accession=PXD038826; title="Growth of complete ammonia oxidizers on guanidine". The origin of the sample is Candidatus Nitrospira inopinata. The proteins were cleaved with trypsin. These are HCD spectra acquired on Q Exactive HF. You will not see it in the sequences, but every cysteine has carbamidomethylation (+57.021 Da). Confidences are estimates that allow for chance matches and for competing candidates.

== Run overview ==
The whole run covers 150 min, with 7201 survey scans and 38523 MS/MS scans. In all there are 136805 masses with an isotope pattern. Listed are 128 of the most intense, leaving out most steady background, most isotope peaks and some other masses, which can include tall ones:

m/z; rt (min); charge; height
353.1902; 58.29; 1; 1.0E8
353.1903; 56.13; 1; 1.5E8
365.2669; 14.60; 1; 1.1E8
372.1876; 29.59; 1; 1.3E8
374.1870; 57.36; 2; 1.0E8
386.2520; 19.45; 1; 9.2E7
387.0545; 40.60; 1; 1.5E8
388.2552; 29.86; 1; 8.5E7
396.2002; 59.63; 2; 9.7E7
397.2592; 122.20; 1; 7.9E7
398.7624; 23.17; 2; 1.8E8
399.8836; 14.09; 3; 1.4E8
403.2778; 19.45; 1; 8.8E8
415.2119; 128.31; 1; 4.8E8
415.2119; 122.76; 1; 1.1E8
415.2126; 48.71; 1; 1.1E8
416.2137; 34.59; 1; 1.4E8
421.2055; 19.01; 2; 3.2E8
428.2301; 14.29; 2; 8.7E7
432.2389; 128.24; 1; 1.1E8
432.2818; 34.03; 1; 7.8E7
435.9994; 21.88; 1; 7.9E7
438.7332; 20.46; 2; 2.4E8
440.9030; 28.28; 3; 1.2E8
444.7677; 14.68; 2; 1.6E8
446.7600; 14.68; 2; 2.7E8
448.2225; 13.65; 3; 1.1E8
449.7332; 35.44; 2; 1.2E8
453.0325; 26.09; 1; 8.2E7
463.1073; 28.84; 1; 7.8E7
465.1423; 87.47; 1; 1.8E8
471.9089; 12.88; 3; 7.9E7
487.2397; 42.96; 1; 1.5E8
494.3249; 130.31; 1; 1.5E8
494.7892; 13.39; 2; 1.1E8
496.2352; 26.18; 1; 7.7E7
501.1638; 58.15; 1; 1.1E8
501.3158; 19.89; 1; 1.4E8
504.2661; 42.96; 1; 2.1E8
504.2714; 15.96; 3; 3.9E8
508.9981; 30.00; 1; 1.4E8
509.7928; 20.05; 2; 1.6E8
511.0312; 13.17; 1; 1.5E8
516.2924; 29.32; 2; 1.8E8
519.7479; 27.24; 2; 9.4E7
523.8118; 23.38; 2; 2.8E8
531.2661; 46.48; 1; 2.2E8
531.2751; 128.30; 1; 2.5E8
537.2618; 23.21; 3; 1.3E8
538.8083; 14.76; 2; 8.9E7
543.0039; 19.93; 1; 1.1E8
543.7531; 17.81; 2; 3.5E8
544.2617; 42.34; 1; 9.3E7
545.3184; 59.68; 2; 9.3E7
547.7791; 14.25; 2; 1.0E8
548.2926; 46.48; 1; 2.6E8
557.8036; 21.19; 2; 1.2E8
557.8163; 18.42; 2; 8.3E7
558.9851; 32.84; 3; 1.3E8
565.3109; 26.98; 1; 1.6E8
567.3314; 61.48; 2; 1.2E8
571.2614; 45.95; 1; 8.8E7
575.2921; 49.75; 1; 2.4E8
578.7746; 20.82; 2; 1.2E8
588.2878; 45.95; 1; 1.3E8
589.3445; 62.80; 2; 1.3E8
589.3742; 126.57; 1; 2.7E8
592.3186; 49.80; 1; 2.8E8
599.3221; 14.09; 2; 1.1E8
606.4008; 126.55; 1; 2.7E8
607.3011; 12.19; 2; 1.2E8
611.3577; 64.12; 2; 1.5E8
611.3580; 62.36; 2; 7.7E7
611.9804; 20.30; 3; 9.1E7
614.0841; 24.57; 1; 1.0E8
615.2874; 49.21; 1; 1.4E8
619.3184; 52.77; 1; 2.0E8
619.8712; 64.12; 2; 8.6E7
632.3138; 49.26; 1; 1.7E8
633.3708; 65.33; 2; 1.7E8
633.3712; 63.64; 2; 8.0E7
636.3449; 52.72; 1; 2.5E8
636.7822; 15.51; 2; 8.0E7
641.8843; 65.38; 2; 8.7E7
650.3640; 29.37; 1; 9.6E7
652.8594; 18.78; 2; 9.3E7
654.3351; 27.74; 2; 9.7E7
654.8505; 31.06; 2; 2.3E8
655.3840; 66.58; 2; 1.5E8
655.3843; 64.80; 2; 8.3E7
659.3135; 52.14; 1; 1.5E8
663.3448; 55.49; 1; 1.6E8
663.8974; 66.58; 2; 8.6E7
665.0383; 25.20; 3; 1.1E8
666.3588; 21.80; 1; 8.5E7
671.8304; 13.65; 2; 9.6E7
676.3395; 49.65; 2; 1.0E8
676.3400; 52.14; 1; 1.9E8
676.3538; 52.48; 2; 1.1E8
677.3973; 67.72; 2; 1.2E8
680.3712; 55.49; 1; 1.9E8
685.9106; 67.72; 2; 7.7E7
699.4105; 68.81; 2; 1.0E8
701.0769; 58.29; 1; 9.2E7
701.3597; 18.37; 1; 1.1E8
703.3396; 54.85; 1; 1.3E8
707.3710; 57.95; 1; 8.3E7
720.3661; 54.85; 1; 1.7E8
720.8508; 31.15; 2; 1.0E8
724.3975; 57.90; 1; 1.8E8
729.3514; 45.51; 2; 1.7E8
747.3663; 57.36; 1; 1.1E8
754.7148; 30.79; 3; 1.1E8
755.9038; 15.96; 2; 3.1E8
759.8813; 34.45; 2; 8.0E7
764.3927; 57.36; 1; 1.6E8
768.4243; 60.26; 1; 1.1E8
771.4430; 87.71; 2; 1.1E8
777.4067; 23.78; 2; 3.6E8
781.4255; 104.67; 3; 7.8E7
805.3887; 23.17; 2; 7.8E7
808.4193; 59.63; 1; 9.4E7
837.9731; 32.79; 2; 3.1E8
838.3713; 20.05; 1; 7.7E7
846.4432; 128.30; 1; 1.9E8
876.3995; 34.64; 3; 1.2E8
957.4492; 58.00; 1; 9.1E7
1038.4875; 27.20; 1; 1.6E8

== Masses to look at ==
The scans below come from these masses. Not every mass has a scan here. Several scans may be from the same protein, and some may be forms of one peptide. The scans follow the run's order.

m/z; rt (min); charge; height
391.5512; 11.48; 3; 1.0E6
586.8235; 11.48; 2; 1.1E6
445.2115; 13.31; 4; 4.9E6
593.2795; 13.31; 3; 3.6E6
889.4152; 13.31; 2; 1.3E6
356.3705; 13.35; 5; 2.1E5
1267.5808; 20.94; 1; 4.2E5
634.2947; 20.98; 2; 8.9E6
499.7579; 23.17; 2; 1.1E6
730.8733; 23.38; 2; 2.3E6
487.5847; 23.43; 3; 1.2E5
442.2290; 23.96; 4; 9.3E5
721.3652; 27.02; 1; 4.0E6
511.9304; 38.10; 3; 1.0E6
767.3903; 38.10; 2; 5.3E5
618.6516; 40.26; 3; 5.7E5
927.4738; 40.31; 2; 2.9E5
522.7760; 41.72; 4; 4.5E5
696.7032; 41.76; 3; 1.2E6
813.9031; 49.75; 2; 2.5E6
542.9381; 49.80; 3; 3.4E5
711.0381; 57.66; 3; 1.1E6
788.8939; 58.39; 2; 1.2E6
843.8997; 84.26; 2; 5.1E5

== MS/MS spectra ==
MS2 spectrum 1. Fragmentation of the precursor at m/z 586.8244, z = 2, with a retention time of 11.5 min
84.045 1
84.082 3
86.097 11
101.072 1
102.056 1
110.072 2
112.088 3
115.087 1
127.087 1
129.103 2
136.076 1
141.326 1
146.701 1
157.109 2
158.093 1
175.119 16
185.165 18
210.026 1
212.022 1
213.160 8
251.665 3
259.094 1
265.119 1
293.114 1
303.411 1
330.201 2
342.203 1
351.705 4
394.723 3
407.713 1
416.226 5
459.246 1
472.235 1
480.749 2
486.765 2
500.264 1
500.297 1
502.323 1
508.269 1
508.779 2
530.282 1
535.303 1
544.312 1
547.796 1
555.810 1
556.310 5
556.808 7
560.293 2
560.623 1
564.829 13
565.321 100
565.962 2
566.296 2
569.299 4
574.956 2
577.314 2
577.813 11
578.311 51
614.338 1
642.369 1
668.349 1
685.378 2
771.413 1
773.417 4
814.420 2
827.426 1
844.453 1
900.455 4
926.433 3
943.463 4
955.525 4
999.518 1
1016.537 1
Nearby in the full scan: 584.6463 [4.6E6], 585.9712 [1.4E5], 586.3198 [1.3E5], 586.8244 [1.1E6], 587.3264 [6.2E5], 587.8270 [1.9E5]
ID: LVEEAERK(+43.01)R
Probability: 0.90
Source protein: Mannosylglycerate hydrolase MGH1-like glycoside hydrolase domain-containing protein (NITINOP_0664, A0A0S4KMP4, Candidatus Nitrospira)
Peak annotations:
  84.045 immonium E-H2O
  86.097 immonium L/I
  102.056 immonium E
  112.088 immonium R-NH3
  157.109 y1-H2O
  158.093 y1-NH3
  175.119 y1
  185.165 a2
  213.160 b2
  259.094 internal-EE
  342.203 b3
  351.705 y5++
  407.713 y6-NH3++
  416.226 y6++
  472.235 y7-NH3++
  480.749 y7++
  502.323 y3
  530.282 y8++
  577.813 prec-H2O++
  578.311 prec-NH3++
  614.338 y4-NH3
  685.378 y5-NH3
  814.420 y6-NH3
  827.426 b7
  943.463 y7-NH3

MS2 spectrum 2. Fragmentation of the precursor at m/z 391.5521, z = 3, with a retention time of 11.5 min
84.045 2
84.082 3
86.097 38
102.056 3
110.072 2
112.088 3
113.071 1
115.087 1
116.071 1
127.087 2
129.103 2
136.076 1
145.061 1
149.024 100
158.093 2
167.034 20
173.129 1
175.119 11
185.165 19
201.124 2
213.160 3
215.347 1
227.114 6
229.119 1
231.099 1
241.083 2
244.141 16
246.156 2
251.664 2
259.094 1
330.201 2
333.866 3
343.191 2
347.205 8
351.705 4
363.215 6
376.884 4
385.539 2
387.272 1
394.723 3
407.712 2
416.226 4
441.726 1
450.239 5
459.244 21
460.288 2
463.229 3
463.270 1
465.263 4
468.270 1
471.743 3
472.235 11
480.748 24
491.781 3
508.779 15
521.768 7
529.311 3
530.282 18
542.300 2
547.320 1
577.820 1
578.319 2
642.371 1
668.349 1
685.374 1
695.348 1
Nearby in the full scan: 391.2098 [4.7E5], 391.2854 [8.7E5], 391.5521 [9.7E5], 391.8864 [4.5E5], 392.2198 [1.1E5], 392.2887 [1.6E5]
Same neutral mass as scan 1, in a different charge state and at about the same time. Shared peaks include that scan's b2, y1, y5++, y6++, y7++ and y8++.
ID: LVEEAERK(+43.01)R
Probability: 0.85
Other contenders: something unlisted (confidence 0.15)
Source protein: Mannosylglycerate hydrolase MGH1-like glycoside hydrolase domain-containing protein (NITINOP_0664, A0A0S4KMP4, Candidatus Nitrospira)
Peak annotations:
  84.045 immonium E-H2O
  86.097 immonium L/I
  102.056 immonium E
  112.088 immonium R-NH3
  158.093 y1-NH3
  175.119 y1
  185.165 a2
  213.160 b2
  251.664 y3++
  343.191 y5-NH3++
  351.705 y5++
  407.712 y6-NH3++
  416.226 y6++
  471.743 y7-H2O++
  472.235 y7-NH3++
  480.748 y7++
  521.768 y8-NH3++
  530.282 y8++
  685.374 y5-NH3

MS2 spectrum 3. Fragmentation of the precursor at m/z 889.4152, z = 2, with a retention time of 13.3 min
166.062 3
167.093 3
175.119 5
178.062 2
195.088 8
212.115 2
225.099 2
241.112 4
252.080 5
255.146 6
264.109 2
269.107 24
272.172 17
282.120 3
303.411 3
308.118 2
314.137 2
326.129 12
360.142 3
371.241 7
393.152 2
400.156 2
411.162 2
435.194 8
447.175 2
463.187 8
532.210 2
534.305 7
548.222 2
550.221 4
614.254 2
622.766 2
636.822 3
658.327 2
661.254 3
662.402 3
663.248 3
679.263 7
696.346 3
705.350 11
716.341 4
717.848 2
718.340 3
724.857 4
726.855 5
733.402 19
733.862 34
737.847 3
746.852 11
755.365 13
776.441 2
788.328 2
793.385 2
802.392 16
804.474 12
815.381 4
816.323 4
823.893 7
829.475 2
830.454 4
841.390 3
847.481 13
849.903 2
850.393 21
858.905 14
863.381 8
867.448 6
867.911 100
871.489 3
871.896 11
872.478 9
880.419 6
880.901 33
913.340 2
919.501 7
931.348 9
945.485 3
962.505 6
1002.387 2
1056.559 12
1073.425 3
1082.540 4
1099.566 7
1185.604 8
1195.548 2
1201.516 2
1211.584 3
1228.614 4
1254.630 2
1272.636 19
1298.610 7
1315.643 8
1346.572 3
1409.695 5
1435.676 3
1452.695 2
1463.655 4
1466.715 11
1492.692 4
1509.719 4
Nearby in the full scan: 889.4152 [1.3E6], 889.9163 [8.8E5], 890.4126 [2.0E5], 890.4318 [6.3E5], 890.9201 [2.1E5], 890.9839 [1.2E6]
ID: MHGHSEHDAAK(+43.01)YVPR
Probability: 0.90
Source protein: Putative Pyruvate dehydrogenase E1 component, subunit alpha (NITINOP_0949, A0A0S4KU64, Candidatus Nitrospira)
Peak annotations:
  167.093 internal-HG-CO
  175.119 y1
  195.088 internal-HG
  225.099 internal-HS
  241.112 a2
  255.146 y2-NH3
  264.109 internal-GHS-H2O
  269.107 b2
  272.172 y2
  282.120 internal-GHS
  308.118 b3-H2O
  326.129 b3
  371.241 y3
  411.162 internal-GHSE
  435.194 a4
  463.187 b4
  532.210 b5-H2O
  534.305 y4
  550.221 b5
  614.254 b11-NH3++
  622.766 b11++
  658.327 y11++
  661.254 b6-H2O
  679.263 b6
  717.848 y12-H2O++
  718.340 y12-NH3++
  726.855 y12++
  746.852 y13-NH3++
  755.365 y13++
  776.441 y6
  788.328 a7
  815.381 y14-NH3++
  816.323 b7
  823.893 y14++
  830.454 y7-NH3
  847.481 y7
  880.901 prec-NH3++
  913.340 b8-H2O
  931.348 b8
  945.485 y8-NH3
  962.505 y8
  1002.387 b9
  1073.425 b10
  1082.540 y9-NH3
  1099.566 y9
  1211.584 y10-NH3
  1228.614 y10
  1298.610 y11-NH3
  1315.643 y11
  1435.676 y12-NH3
  1452.695 y12
  1492.692 y13-NH3
  1509.719 y13

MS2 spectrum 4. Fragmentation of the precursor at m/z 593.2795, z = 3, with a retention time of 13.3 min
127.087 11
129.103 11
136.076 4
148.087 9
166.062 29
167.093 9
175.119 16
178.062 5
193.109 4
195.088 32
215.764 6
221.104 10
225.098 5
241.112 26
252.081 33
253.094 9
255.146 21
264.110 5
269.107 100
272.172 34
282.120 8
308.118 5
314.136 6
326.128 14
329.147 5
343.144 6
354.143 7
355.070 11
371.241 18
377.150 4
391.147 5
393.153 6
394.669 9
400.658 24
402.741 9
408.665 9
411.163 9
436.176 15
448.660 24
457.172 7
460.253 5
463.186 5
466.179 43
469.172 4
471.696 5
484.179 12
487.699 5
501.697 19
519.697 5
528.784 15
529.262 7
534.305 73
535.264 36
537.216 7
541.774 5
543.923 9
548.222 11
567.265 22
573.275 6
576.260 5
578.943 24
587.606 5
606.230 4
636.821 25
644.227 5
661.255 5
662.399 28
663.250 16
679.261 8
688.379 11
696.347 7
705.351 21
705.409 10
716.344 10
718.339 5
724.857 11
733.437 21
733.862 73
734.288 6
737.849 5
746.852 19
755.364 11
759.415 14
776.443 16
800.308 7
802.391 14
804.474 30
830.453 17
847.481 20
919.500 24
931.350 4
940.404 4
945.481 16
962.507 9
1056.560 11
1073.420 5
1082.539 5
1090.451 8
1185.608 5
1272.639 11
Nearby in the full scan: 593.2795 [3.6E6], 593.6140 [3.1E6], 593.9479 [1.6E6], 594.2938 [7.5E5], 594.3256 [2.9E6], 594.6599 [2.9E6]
Same neutral mass as scan 3, in a different charge state and at about the same time. Recurring here: scan 3's y1, y2, y3, y4, y6, y7, y8 and y13++.
ID: MHGHSEHDAAK(+43.01)YVPR
Probability: 0.90
Source protein: Putative Pyruvate dehydrogenase E1 component, subunit alpha (NITINOP_0949, A0A0S4KU64, Candidatus Nitrospira)
Peak annotations:
  136.076 immonium Y
  167.093 internal-HG-CO
  175.119 y1
  195.088 internal-HG
  225.098 internal-HS
  241.112 a2
  253.094 internal-HD
  255.146 y2-NH3
  264.110 internal-GHS-H2O
  269.107 b2
  272.172 y2
  282.120 internal-GHS
  308.118 b3-H2O
  326.128 b3
  354.143 internal-HSE
  371.241 y3
  408.665 b7++
  411.163 internal-GHSE
  457.172 b8-H2O++
  463.186 b4
  466.179 b8++
  469.172 internal-SEHD
  501.697 b9++
  534.305 y4
  537.216 b10++
  541.774 y9-NH3++
  587.606 prec-NH3+++
  661.255 b6-H2O
  679.261 b6
  688.379 y5-NH3
  705.409 y5
  718.339 y12-NH3++
  746.852 y13-NH3++
  755.364 y13++
  759.415 y6-NH3
  776.443 y6
  830.453 y7-NH3
  847.481 y7
  931.350 b8
  945.481 y8-NH3
  962.507 y8
  1073.420 b10
  1082.539 y9-NH3

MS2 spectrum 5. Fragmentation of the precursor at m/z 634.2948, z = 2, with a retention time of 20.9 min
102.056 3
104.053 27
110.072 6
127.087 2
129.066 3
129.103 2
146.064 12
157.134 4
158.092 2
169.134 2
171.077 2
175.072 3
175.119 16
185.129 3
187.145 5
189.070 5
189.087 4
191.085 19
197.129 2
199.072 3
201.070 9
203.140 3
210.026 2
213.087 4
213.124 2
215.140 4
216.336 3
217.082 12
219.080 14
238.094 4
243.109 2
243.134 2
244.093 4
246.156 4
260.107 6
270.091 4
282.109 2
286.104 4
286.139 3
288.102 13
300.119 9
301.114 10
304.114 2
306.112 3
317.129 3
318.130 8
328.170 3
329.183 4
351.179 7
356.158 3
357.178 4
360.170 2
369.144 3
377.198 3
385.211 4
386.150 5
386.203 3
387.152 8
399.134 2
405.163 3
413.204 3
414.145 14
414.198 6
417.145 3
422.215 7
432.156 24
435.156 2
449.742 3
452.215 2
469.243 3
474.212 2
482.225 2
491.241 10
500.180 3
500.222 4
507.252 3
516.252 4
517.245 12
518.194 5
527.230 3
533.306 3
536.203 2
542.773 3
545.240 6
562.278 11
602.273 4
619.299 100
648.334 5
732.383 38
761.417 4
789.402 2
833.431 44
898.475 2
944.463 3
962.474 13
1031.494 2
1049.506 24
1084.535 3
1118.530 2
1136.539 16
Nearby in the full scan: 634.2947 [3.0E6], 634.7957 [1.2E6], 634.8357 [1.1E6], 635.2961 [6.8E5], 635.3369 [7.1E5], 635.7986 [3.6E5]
ID: MSSETIGANMAR
Probability: 0.99
Source protein: Protein CapL (capL, A0A0S4KYC9, Candidatus Nitrospira)
Peak annotations:
  102.056 immonium E
  104.053 immonium M
  129.066 internal-GA
  158.092 y1-NH3
  175.072 internal-SS
  175.119 y1
  187.145 internal-TI-CO
  189.087 internal-SE-CO
  191.085 a2
  197.129 internal-TI-H2O
  199.072 internal-SE-H2O
  201.070 b2-H2O
  215.140 internal-TI
  217.082 internal-SE
  219.080 b2
  243.109 internal-GAN
  246.156 y2
  286.104 internal-SSE-H2O
  288.102 b3-H2O
  300.119 internal-SET-H2O
  304.114 internal-SSE
  306.112 b3
  317.129 internal-ANM
  318.130 internal-SET
  360.170 y3-NH3
  377.198 y3
  405.163 internal-SSET
  417.145 b4-H2O
  435.156 b4
  474.212 y4-NH3
  491.241 y4
  516.252 y10-H2O++
  518.194 b5-H2O
  536.203 b5
  562.278 y5
  602.273 y6-NH3
  619.299 y6
  732.383 y7
  833.431 y8
  944.463 y9-H2O
  962.474 y9
  1031.494 y10-H2O
  1049.506 y10
  1118.530 y11-H2O
  1136.539 y11

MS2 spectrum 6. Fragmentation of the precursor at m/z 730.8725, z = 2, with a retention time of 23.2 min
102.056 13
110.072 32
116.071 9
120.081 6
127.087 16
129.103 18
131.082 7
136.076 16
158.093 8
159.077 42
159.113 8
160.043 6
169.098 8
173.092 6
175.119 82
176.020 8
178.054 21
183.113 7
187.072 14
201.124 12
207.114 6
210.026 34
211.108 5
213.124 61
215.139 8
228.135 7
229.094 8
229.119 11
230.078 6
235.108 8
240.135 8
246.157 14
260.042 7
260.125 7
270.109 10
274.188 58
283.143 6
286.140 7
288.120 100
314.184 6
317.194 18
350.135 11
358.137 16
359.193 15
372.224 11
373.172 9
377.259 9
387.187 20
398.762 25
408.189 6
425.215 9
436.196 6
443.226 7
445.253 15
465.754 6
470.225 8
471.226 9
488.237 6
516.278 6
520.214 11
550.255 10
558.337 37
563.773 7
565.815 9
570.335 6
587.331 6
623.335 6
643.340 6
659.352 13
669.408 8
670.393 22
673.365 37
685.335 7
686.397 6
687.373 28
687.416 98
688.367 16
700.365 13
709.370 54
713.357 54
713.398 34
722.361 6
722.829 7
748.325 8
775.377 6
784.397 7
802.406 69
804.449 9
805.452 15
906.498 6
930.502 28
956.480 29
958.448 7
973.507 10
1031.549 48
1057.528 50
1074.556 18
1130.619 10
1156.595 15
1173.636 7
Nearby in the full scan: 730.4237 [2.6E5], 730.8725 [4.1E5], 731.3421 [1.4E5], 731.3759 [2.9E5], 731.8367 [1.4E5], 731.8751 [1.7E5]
ID: TGEVTK(+43.01)EDLQAAR
Probability: 0.90
Source protein: Protein CapL (capL, A0A0S4KYC9, Candidatus Nitrospira)
Peak annotations:
  102.056 immonium E
  131.082 a2
  158.093 y1-NH3
  159.077 b2
  175.119 y1
  246.157 y2
  260.125 a3
  270.109 b3-H2O
  286.140 internal-GEV
  288.120 b3
  317.194 y3
  359.193 a4
  372.224 internal-VTK(+43.01)
  387.187 b4
  445.253 y4
  470.225 b5-H2O
  488.237 b5
  558.337 y5
  563.773 b10-H2O++
  673.365 y6
  722.361 prec-NH3++
  784.397 y7-H2O
  802.406 y7
  956.480 y8-NH3
  973.507 y8
  1057.528 y9-NH3
  1074.556 y9
  1156.595 y10-NH3

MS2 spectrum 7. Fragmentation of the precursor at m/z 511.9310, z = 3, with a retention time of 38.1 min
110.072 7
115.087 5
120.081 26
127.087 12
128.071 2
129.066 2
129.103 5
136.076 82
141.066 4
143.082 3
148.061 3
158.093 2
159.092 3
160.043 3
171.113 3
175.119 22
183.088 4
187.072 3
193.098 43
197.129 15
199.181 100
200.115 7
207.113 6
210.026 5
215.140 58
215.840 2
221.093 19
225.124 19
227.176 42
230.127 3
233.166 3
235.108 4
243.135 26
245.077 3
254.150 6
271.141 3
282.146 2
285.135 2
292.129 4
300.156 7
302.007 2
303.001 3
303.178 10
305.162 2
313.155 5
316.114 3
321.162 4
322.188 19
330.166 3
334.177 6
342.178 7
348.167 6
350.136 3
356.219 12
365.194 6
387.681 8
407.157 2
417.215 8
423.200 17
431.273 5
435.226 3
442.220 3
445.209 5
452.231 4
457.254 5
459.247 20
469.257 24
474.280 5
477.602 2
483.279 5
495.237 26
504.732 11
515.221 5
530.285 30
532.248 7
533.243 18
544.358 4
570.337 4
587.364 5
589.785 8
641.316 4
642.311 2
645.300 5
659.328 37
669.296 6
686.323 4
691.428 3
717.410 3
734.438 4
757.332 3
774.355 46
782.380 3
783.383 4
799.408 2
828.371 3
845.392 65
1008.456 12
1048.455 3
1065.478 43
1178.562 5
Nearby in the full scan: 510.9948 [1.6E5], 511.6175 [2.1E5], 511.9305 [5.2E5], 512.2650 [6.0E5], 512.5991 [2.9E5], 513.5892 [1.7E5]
ID: LLELGYADEAHFR
Probability: 0.99
Source protein: Putative Pyruvate dehydrogenase E1 component, subunit alpha (NITINOP_0949, A0A0S4KU64, Candidatus Nitrospira)
Peak annotations:
  110.072 immonium H
  120.081 immonium F
  136.076 immonium Y
  158.093 y1-NH3
  171.113 internal-LG
  175.119 y1
  187.072 internal-AD
  193.098 internal-GY-CO
  199.181 a2
  207.113 internal-YA-CO
  215.140 internal-LE-CO
  221.093 internal-GY
  225.124 internal-LE-H2O
  227.176 b2
  230.127 y3++
  235.108 internal-YA
  243.135 internal-LE
  245.077 internal-DE
  282.146 internal-ELG-H2O
  285.135 internal-HF
  292.129 internal-GYA
  300.156 internal-ELG
  305.162 y2-NH3
  316.114 internal-ADE
  321.162 y5-H2O++
  322.188 y2
  330.166 y5++
  334.177 internal-LGY
  350.136 internal-YAD
  356.219 b3
  387.681 y6++
  407.157 internal-GYAD
  423.200 y7++
  442.220 y3-NH3
  459.247 y3
  504.732 y8++
  530.285 y4
  533.243 y9++
  589.785 y10++
  641.316 y5-H2O
  645.300 y11-H2O++
  659.328 y5
  757.332 y6-NH3
  774.355 y6
  828.371 y7-NH3
  845.392 y7
  1008.456 y8
  1048.455 y9-NH3
  1065.478 y9
  1178.562 y10

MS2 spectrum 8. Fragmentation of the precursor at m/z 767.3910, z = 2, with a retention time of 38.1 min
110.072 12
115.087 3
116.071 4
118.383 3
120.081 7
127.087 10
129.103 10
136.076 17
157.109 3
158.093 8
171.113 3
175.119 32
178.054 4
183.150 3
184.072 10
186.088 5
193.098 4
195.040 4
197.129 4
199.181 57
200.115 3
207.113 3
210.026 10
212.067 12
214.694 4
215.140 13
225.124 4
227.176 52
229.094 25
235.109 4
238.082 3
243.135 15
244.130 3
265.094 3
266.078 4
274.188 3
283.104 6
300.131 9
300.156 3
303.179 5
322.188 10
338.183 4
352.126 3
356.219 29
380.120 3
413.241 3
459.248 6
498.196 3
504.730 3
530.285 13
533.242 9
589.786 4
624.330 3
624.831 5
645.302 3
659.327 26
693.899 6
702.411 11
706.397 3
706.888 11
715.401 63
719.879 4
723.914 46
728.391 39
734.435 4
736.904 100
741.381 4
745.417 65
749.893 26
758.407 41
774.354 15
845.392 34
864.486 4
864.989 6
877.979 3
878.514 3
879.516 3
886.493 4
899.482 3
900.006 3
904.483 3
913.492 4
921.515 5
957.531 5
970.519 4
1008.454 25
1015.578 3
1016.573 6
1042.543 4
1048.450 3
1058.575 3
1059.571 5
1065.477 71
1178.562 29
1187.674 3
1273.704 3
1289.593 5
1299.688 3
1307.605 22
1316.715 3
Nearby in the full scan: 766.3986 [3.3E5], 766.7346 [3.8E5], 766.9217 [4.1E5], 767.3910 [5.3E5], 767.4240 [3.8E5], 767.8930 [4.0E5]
Same neutral mass as scan 7, in a different charge state and at about the same time. The peaks in common include scan 7's y6, y7, y8, y8++, y9, y9++, y10 and y10++.
ID: LLELGYADEAHFR
Probability: 0.99
Source protein: Putative Pyruvate dehydrogenase E1 component, subunit alpha (NITINOP_0949, A0A0S4KU64, Candidatus Nitrospira)
Peak annotations:
  110.072 immonium H
  120.081 immonium F
  136.076 immonium Y
  157.109 y1-H2O
  158.093 y1-NH3
  171.113 internal-LG
  175.119 y1
  199.181 a2
  207.113 internal-YA-CO
  215.140 internal-LE-CO
  225.124 internal-LE-H2O
  227.176 b2
  235.109 internal-YA
  243.135 internal-LE
  300.156 internal-ELG
  322.188 y2
  356.219 b3
  413.241 internal-LELG
  459.248 y3
  504.730 y8++
  530.285 y4
  533.242 y9++
  589.786 y10++
  645.302 y11-H2O++
  659.327 y5
  774.354 y6
  845.392 y7
  1008.454 y8
  1048.450 y9-NH3
  1065.477 y9
  1178.562 y10
  1289.593 y11-H2O
  1307.605 y11

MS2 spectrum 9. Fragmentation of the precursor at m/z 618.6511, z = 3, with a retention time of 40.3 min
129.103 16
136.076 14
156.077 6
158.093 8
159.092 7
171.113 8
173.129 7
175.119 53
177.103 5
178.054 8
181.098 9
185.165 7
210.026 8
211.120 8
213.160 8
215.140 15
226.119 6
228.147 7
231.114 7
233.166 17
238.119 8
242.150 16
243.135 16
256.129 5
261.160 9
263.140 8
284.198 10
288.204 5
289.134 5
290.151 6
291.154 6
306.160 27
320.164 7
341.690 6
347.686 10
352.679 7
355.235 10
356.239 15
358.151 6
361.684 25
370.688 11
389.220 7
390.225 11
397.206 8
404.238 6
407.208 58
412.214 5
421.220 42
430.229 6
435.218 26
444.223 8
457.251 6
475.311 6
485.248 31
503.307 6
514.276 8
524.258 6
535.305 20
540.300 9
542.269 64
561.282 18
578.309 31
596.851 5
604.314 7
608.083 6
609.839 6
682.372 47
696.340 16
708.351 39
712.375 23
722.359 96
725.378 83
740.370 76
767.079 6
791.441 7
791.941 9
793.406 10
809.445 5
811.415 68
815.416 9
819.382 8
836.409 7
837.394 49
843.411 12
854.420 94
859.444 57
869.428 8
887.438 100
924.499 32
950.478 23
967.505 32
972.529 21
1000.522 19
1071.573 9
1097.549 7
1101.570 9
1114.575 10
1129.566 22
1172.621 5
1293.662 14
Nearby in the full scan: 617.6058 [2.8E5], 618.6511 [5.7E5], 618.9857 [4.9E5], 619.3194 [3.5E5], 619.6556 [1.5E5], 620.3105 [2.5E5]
ID: ARAGEGPTFLEFK(+43.01)TMR
Probability: 0.90
Source protein: Putative Pyruvate dehydrogenase E1 component, subunit alpha (NITINOP_0949, A0A0S4KU64, Candidatus Nitrospira)
Peak annotations:
  158.093 y1-NH3
  175.119 y1
  211.120 b2-NH3
  215.140 internal-LE-CO
  228.147 b2
  233.166 internal-FL-CO
  238.119 internal-GPT-H2O
  243.135 internal-LE
  256.129 internal-GPT
  261.160 internal-FL
  289.134 y2-NH3
  306.160 y2
  320.164 b7++
  361.684 b8-H2O++
  370.688 b8++
  407.208 y3
  435.218 b9-H2O++
  444.223 b9++
  457.251 a5
  485.248 b5
  514.276 a6
  524.258 b6-H2O
  542.269 b6
  561.282 y4-NH3
  578.309 y4
  708.351 y5-NH3
  712.375 a8
  722.359 b8-H2O
  725.378 y5
  740.370 b8
  836.409 y6-H2O
  837.394 y6-NH3
  854.420 y6
  859.444 a9
  869.428 b9-H2O
  887.438 b9
  950.478 y7-NH3
  967.505 y7
  972.529 a10
  1000.522 b10
  1097.549 y8-NH3
  1101.570 a11
  1114.575 y8
  1129.566 b11

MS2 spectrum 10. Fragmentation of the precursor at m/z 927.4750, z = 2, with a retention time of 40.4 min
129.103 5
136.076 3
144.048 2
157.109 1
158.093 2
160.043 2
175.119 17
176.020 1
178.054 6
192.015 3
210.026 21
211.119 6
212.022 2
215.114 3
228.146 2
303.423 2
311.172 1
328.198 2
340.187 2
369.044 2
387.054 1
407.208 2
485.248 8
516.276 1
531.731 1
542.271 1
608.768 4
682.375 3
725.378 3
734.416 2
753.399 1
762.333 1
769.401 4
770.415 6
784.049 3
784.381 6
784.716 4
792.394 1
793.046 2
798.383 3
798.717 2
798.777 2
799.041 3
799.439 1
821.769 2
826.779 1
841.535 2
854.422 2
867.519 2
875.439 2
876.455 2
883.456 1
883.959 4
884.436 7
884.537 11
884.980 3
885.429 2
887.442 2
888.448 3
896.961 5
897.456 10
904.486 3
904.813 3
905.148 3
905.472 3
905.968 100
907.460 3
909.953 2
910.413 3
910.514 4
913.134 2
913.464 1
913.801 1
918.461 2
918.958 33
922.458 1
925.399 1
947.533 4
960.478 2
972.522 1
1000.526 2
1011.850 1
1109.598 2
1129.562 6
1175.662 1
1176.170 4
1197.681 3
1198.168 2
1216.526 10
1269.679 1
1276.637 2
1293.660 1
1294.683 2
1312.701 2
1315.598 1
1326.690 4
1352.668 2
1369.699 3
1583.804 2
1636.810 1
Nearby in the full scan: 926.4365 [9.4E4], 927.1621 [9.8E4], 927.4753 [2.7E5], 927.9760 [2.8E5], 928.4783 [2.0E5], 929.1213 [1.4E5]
The same neutral mass as scan 9, at another charge and at about the same time. Recurring here: that scan's b6, b9, b10, b11, y1, y3, y5 and y6.
ID: ARAGEGPTFLEFK(+43.01)TMR
Probability: 0.90
Source protein: Putative Pyruvate dehydrogenase E1 component, subunit alpha (NITINOP_0949, A0A0S4KU64, Candidatus Nitrospira)
Peak annotations:
  157.109 y1-H2O
  158.093 y1-NH3
  175.119 y1
  211.119 b2-NH3
  228.146 b2
  407.208 y3
  485.248 b5
  542.271 b6
  725.378 y5
  854.422 y6
  887.442 b9
  918.461 prec-H2O++
  918.958 prec-NH3++
  1000.526 b10
  1129.562 b11
  1276.637 b12
  1352.668 y11-NH3
  1369.699 y11

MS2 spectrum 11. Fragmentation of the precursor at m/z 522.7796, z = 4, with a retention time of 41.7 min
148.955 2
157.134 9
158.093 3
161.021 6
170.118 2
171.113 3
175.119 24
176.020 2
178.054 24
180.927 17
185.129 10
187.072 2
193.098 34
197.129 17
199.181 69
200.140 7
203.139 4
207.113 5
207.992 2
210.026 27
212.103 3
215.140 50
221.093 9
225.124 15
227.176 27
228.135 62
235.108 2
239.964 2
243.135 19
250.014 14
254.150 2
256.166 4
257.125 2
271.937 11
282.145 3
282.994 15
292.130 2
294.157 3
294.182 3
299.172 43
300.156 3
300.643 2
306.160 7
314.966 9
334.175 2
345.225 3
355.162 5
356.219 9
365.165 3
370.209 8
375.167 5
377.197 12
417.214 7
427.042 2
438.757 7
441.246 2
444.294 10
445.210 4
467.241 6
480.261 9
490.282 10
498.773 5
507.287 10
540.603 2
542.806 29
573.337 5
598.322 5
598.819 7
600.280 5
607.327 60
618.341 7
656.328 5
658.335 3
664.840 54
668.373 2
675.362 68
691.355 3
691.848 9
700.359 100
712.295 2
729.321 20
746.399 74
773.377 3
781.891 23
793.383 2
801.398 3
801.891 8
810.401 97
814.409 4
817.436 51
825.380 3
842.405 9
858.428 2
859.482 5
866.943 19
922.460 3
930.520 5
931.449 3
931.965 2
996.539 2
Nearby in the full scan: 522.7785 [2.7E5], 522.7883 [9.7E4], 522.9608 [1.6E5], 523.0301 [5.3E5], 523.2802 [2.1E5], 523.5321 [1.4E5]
Compared with scan 7, the neutral mass is about 554.32 Da heavier. The peaks in common include scan 7's b2, b3 and y1. Shifted by that mass, divided by the ion's charge: scan 7's y3++ to 507.287 (y8++ here), y5++ to 607.327 (y10++ here), y6++ to 664.840 (y11++ here), y7++ to 700.359 (y12++ here), y8++ to 781.891 (y13++ here).
ID: LLELGYADEAHFREVGLR
Probability: 0.99
Source protein: Putative Pyruvate dehydrogenase E1 component, subunit alpha (NITINOP_0949, A0A0S4KU64, Candidatus Nitrospira)
Peak annotations:
  158.093 y1-NH3
  171.113 internal-LG
  175.119 y1
  187.072 internal-AD
  193.098 internal-GY-CO
  199.181 a2
  207.113 internal-YA-CO
  215.140 internal-LE-CO
  221.093 internal-GY
  225.124 internal-LE-H2O
  227.176 b2
  235.108 internal-YA
  243.135 internal-LE
  282.145 internal-ELG-H2O
  292.130 internal-GYA
  300.156 internal-ELG
  334.175 internal-LGY
  345.225 y3
  356.219 b3
  438.757 y7++
  444.294 y4
  467.241 y12+++
  498.773 y8-NH3++
  507.287 y8++
  540.603 y14+++
  542.806 y9++
  573.337 y5
  598.322 y10-H2O++
  598.819 y10-NH3++
  607.327 y10++
  656.328 y11-NH3++
  664.840 y11++
  691.355 y12-H2O++
  691.848 y12-NH3++
  700.359 y12++
  773.377 y13-NH3++
  781.891 y13++
  801.398 y14-H2O++
  801.891 y14-NH3++
  810.401 y14++
  858.428 y15-NH3++
  859.482 y7-NH3
  866.943 y15++
  922.460 y16-H2O++
  996.539 y8-NH3

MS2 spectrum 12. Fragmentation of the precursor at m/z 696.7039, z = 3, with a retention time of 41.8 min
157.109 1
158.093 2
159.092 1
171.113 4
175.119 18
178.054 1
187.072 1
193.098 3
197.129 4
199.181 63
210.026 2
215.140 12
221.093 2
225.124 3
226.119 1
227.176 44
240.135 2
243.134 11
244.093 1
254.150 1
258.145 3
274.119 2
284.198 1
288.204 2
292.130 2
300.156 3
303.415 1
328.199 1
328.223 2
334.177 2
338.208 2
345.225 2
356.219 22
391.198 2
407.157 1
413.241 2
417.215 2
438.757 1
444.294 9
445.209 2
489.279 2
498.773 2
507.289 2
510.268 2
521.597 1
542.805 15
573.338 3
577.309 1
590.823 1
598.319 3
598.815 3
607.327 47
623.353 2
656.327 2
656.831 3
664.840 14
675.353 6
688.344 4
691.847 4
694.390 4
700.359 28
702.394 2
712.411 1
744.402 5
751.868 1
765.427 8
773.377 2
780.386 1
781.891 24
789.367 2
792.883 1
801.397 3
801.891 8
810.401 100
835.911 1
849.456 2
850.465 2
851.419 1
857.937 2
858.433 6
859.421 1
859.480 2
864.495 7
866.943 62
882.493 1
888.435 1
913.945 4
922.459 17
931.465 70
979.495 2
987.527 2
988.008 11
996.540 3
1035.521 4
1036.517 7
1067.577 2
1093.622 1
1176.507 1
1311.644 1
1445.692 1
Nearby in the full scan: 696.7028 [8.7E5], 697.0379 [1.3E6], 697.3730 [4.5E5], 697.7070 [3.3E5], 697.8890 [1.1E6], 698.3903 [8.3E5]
Same neutral mass as scan 11, in a different charge state and at about the same time. Shared peaks include that scan's y8++, y9++, y10++, y11++, y12++, y13++, y14++ and y15++.
ID: LLELGYADEAHFREVGLR
Probability: 0.99
Source protein: Putative Pyruvate dehydrogenase E1 component, subunit alpha (NITINOP_0949, A0A0S4KU64, Candidatus Nitrospira)
Peak annotations:
  157.109 y1-H2O
  158.093 y1-NH3
  171.113 internal-LG
  175.119 y1
  187.072 internal-AD
  193.098 internal-GY-CO
  199.181 a2
  215.140 internal-LE-CO
  221.093 internal-GY
  225.124 internal-LE-H2O
  227.176 b2
  243.134 internal-LE
  288.204 y2
  292.130 internal-GYA
  300.156 internal-ELG
  328.199 y3-NH3
  328.223 a3
  334.177 internal-LGY
  338.208 b3-H2O
  345.225 y3
  356.219 b3
  407.157 internal-GYAD
  413.241 internal-LELG
  438.757 y7++
  444.294 y4
  498.773 y8-NH3++
  507.289 y8++
  542.805 y9++
  573.338 y5
  598.319 y10-H2O++
  598.815 y10-NH3++
  607.327 y10++
  656.327 y11-NH3++
  656.831 y11-NH3++ 13C
  664.840 y11++
  691.847 y12-NH3++
  700.359 y12++
  712.411 y6-NH3
  773.377 y13-NH3++
  781.891 y13++
  801.397 y14-H2O++
  801.891 y14-NH3++
  810.401 y14++
  857.937 y15-H2O++
  858.433 y15-NH3++
  859.480 y7-NH3
  866.943 y15++
  922.459 y16-H2O++
  931.465 y16++
  979.495 y17-NH3++
  988.008 y17++
  996.540 y8-NH3
  1067.577 y9-NH3
  1311.644 y11-NH3

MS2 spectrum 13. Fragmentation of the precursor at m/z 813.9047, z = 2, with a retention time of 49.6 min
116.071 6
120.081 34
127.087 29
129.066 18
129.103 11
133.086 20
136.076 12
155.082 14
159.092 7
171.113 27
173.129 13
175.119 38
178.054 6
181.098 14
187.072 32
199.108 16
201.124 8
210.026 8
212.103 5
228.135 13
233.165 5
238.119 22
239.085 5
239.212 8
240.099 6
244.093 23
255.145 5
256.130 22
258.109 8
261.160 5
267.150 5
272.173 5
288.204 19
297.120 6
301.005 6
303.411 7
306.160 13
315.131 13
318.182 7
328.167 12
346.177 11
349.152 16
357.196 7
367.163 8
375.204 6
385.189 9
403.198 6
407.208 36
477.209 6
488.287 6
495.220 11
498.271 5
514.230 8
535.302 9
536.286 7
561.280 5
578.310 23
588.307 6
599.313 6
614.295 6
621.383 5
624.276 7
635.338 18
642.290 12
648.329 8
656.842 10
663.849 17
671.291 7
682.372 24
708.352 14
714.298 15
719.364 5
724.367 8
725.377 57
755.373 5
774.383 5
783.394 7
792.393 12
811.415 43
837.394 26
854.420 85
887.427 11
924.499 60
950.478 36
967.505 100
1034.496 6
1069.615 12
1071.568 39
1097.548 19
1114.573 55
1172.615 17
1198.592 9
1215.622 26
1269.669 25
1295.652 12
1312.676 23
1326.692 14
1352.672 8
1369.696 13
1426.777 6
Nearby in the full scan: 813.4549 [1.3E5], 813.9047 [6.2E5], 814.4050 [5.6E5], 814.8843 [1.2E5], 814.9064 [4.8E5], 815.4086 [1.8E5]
Against scan 9, the neutral mass is about 227.14 Da lighter. Shared peaks include that scan's y1, y2, y3, y4, y5, y6, y7 and y8. Shifted by that mass: scan 9's b5 to 258.109 (b3 here), b6 to 315.131 (b4 here).
ID: AGEGPTFLEFK(+43.01)TMR
Probability: 0.90
Source protein: Putative Pyruvate dehydrogenase E1 component, subunit alpha (NITINOP_0949, A0A0S4KU64, Candidatus Nitrospira)
Peak annotations:
  120.081 immonium F
  127.087 internal-GP-CO
  129.066 b2
  155.082 internal-GP
  171.113 internal-PT-CO
  175.119 y1
  181.098 internal-PT-H2O
  187.072 internal-GE
  199.108 internal-PT
  233.165 internal-FL-CO
  238.119 internal-GPT-H2O
  240.099 b3-H2O
  244.093 internal-GEG
  256.130 internal-GPT
  258.109 b3
  261.160 internal-FL
  297.120 b4-H2O
  306.160 y2
  315.131 b4
  328.167 internal-PTF-H2O
  346.177 internal-PTF
  403.198 internal-GPTF
  407.208 y3
  495.220 b6-H2O
  561.280 y4-NH3
  578.310 y4
  588.307 internal-PTFLE
  599.313 y9-H2O++
  642.290 b7-H2O
  648.329 y10-NH3++
  656.842 y10++
  708.352 y5-NH3
  725.377 y5
  755.373 b8-H2O
  837.394 y6-NH3
  854.420 y6
  950.478 y7-NH3
  967.505 y7
  1097.548 y8-NH3
  1114.573 y8
  1198.592 y9-NH3
  1215.622 y9
  1295.652 y10-NH3
  1312.676 y10
  1352.672 y11-NH3
  1369.696 y11

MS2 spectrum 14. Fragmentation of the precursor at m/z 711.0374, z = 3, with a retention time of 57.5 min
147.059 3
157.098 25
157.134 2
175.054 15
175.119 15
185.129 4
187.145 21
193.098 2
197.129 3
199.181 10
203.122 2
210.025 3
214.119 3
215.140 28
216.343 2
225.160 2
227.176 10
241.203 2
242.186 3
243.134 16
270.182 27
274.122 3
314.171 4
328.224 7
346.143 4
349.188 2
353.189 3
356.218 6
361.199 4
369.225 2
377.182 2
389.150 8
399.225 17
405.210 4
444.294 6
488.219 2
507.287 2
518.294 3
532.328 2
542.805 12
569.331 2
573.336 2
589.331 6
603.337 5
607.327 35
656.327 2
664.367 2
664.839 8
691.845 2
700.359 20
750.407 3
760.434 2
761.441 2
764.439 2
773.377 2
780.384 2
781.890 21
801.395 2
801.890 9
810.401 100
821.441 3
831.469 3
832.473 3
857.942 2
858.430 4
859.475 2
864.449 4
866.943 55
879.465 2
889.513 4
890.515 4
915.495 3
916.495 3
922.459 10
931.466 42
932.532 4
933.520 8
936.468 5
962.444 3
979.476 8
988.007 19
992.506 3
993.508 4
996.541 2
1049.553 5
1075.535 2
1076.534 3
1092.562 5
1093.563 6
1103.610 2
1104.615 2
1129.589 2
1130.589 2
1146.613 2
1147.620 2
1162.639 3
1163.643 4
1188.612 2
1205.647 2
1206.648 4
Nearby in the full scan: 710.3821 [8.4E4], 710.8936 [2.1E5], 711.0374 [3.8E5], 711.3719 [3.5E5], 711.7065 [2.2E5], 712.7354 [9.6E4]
Against scan 12, this peptide measures about 43.00 Da heavier. Shared peaks include scan 12's y10++, y11++, y12++, y13++, y14++, y15++, y16++ and y17++. Shifted by that mass: scan 12's b2 to 270.182, b3 to 399.225.
ID: (+43.01)-LLELGYADEAHFREVGLR
Probability: 0.90
Source protein: Putative Pyruvate dehydrogenase E1 component, subunit alpha (NITINOP_0949, A0A0S4KU64, Candidatus Nitrospira)
Peak annotations:
  157.098 b1
  175.119 y1
  215.140 internal-LE-CO
  242.186 a2
  243.134 internal-LE
  270.182 b2
  356.218 y6-H2O++
  399.225 b3
  444.294 y4
  507.287 y8++
  542.805 y9++
  569.331 b5
  573.336 y5
  607.327 y10++
  656.327 y11-NH3++
  664.839 y11++
  691.845 y12-NH3++
  700.359 y12++
  773.377 y13-NH3++
  781.890 y13++
  801.395 y14-H2O++
  801.890 y14-NH3++
  810.401 y14++
  857.942 y15-H2O++
  858.430 y15-NH3++
  859.475 y7-NH3
  866.943 y15++
  922.459 b16++
  931.466 y16++
  988.007 y17++
  996.541 y8-NH3

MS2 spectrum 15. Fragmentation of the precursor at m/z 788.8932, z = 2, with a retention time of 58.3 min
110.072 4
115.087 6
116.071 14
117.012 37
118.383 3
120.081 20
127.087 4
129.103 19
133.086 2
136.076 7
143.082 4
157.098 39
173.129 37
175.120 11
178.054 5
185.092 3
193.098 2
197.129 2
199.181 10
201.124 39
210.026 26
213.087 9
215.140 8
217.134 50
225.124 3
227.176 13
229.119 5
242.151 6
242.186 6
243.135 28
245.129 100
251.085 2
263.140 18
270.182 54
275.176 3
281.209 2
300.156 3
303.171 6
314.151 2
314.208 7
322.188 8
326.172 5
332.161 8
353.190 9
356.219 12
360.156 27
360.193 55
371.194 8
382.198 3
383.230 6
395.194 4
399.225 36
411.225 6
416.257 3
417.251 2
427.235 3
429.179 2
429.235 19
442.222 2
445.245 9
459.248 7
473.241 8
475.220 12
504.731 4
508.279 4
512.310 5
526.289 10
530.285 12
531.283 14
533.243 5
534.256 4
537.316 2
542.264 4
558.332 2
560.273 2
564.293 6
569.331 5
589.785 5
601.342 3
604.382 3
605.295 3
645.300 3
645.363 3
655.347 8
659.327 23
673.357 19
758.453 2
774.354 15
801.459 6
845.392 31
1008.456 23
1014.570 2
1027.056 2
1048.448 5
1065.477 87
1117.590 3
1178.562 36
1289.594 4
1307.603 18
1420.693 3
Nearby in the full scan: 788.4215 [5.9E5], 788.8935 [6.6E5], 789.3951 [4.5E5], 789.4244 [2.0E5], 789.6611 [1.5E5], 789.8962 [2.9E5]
Compared with scan 7, the neutral mass is about 43.00 Da heavier. Shared peaks include that scan's y6, y7, y8, y8++, y9, y9++, y10 and y10++. Moved by the same mass: that scan's b2 to 270.182, b3 to 399.225.
ID: (+43.01)-LLELGYADEAHFR
Probability: 0.85
Other contenders: something unlisted (confidence 0.15)
Source protein: Putative Pyruvate dehydrogenase E1 component, subunit alpha (NITINOP_0949, A0A0S4KU64, Candidatus Nitrospira)
Peak annotations:
  110.072 immonium H
  120.081 immonium F
  129.103 a1
  136.076 immonium Y
  157.098 b1
  175.120 y1
  242.186 a2
  270.182 b2
  300.156 internal-ELG
  322.188 y2
  356.219 internal-LEL
  399.225 b3
  442.222 y3-NH3
  459.248 y3
  504.731 y8++
  512.310 b4
  530.285 y4
  533.243 y9++
  569.331 b5
  589.785 y10++
  645.300 y11-H2O++
  659.327 y5
  774.354 y6
  845.392 y7
  1008.456 y8
  1048.448 y9-NH3
  1065.477 y9
  1178.562 y10
  1289.594 y11-H2O
  1307.603 y11
  1420.693 y12

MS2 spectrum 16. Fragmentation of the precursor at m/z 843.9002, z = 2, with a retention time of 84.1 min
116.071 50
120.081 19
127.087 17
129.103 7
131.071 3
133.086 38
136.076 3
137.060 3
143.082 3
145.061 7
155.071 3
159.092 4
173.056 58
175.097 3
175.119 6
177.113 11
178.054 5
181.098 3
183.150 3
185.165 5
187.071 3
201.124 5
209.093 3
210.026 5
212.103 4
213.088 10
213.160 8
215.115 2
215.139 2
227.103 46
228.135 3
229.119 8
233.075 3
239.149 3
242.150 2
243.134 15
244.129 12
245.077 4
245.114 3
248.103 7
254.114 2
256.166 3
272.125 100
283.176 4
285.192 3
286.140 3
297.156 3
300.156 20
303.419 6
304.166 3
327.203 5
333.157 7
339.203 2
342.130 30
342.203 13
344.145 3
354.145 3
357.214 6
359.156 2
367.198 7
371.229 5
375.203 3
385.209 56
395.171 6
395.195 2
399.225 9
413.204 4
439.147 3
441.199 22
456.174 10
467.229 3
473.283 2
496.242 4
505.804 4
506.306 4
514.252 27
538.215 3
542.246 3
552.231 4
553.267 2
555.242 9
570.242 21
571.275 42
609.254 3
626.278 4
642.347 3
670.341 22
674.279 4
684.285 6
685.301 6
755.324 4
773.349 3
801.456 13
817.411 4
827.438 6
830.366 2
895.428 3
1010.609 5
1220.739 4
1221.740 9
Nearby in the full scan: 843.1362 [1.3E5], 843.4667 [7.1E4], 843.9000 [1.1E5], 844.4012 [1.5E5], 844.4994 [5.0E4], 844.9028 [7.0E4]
ID: (+43.01)-EVLEGVFANPDEVEP
Probability: 0.90
Source protein: Putative Pyruvate dehydrogenase E1 component, subunit alpha (NITINOP_0949, A0A0S4KU64, Candidatus Nitrospira)
Peak annotations:
  116.071 y1
  120.081 immonium F
  145.061 a1
  173.056 b1
  185.165 internal-VL-CO
  187.071 internal-EG
  201.124 internal-EV-CO
  212.103 internal-NP
  213.088 internal-PD
  213.160 internal-VL
  215.139 internal-LE-CO
  227.103 y2-H2O
  229.119 internal-EV
  243.134 internal-LE
  244.129 a2
  245.077 internal-DE
  245.114 y2
  254.114 b2-H2O
  272.125 b2
  286.140 internal-EGV
  300.156 internal-LEG
  304.166 internal-GVF
  333.157 internal-FAN
  342.130 internal-PDE
  342.203 internal-VLE
  344.145 internal-DEV
  357.214 a3
  367.198 b3-H2O
  375.203 internal-GVFA
  385.209 b3
  399.225 internal-VLEG
  441.199 internal-PDEV
  456.174 internal-NPDE
  496.242 b4-H2O
  514.252 b4
  553.267 b5-H2O
  570.242 y5-H2O
  571.275 b5
  642.347 a6
  670.341 b6
  685.301 y6
  817.411 b7

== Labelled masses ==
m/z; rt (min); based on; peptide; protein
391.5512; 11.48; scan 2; LVEEAERK(+43.01)R; Mannosylglycerate hydrolase MGH1-like glycoside hydrolase domain-containing protein (A0A0S4KMP4)
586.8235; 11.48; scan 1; LVEEAERK(+43.01)R; Mannosylglycerate hydrolase MGH1-like glycoside hydrolase domain-containing protein (A0A0S4KMP4)
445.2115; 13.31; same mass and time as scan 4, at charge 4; MHGHSEHDAAK(+43.01)YVPR; Putative Pyruvate dehydrogenase E1 component, subunit alpha (A0A0S4KU64)
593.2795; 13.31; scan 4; MHGHSEHDAAK(+43.01)YVPR; Putative Pyruvate dehydrogenase E1 component, subunit alpha (A0A0S4KU64)
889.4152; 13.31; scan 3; MHGHSEHDAAK(+43.01)YVPR; Putative Pyruvate dehydrogenase E1 component, subunit alpha (A0A0S4KU64)
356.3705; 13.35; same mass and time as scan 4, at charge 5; MHGHSEHDAAK(+43.01)YVPR; Putative Pyruvate dehydrogenase E1 component, subunit alpha (A0A0S4KU64)
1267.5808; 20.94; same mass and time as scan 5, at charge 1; MSSETIGANMAR; capL
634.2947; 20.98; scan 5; MSSETIGANMAR; capL
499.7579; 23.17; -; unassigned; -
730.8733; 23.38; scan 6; TGEVTK(+43.01)EDLQAAR; capL
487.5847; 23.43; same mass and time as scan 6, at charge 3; TGEVTK(+43.01)EDLQAAR; capL
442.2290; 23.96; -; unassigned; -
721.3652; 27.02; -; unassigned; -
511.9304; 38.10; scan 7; LLELGYADEAHFR; Putative Pyruvate dehydrogenase E1 component, subunit alpha (A0A0S4KU64)
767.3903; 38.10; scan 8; LLELGYADEAHFR; Putative Pyruvate dehydrogenase E1 component, subunit alpha (A0A0S4KU64)
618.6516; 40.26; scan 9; ARAGEGPTFLEFK(+43.01)TMR; Putative Pyruvate dehydrogenase E1 component, subunit alpha (A0A0S4KU64)
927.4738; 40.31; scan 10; ARAGEGPTFLEFK(+43.01)TMR; Putative Pyruvate dehydrogenase E1 component, subunit alpha (A0A0S4KU64)
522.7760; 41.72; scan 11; LLELGYADEAHFREVGLR; Putative Pyruvate dehydrogenase E1 component, subunit alpha (A0A0S4KU64)
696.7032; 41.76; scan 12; LLELGYADEAHFREVGLR; Putative Pyruvate dehydrogenase E1 component, subunit alpha (A0A0S4KU64)
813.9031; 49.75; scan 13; AGEGPTFLEFK(+43.01)TMR; Putative Pyruvate dehydrogenase E1 component, subunit alpha (A0A0S4KU64)
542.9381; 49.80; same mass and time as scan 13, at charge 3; AGEGPTFLEFK(+43.01)TMR; Putative Pyruvate dehydrogenase E1 component, subunit alpha (A0A0S4KU64)
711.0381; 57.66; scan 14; (+43.01)-LLELGYADEAHFREVGLR; Putative Pyruvate dehydrogenase E1 component, subunit alpha (A0A0S4KU64)
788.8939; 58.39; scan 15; (+43.01)-LLELGYADEAHFR; Putative Pyruvate dehydrogenase E1 component, subunit alpha (A0A0S4KU64)
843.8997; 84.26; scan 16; (+43.01)-EVLEGVFANPDEVEP; Putative Pyruvate dehydrogenase E1 component, subunit alpha (A0A0S4KU64)

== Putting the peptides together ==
- Scans 3, 4, 7, 8, 9, 10, 11, 12, 13, 14, 15 and 16: 6 peptides of Putative Pyruvate dehydrogenase E1 component, subunit alpha (NITINOP_0949, A0A0S4KU64, Candidatus Nitrospira). These scans cover residues 231-261, 280-297 and 319-333 of its 333 residues.
- Scans 5 and 6: 2 peptides of Protein CapL (capL, A0A0S4KYC9, Candidatus Nitrospira). These scans cover residues 51-63 and 100-111 of its 431 residues.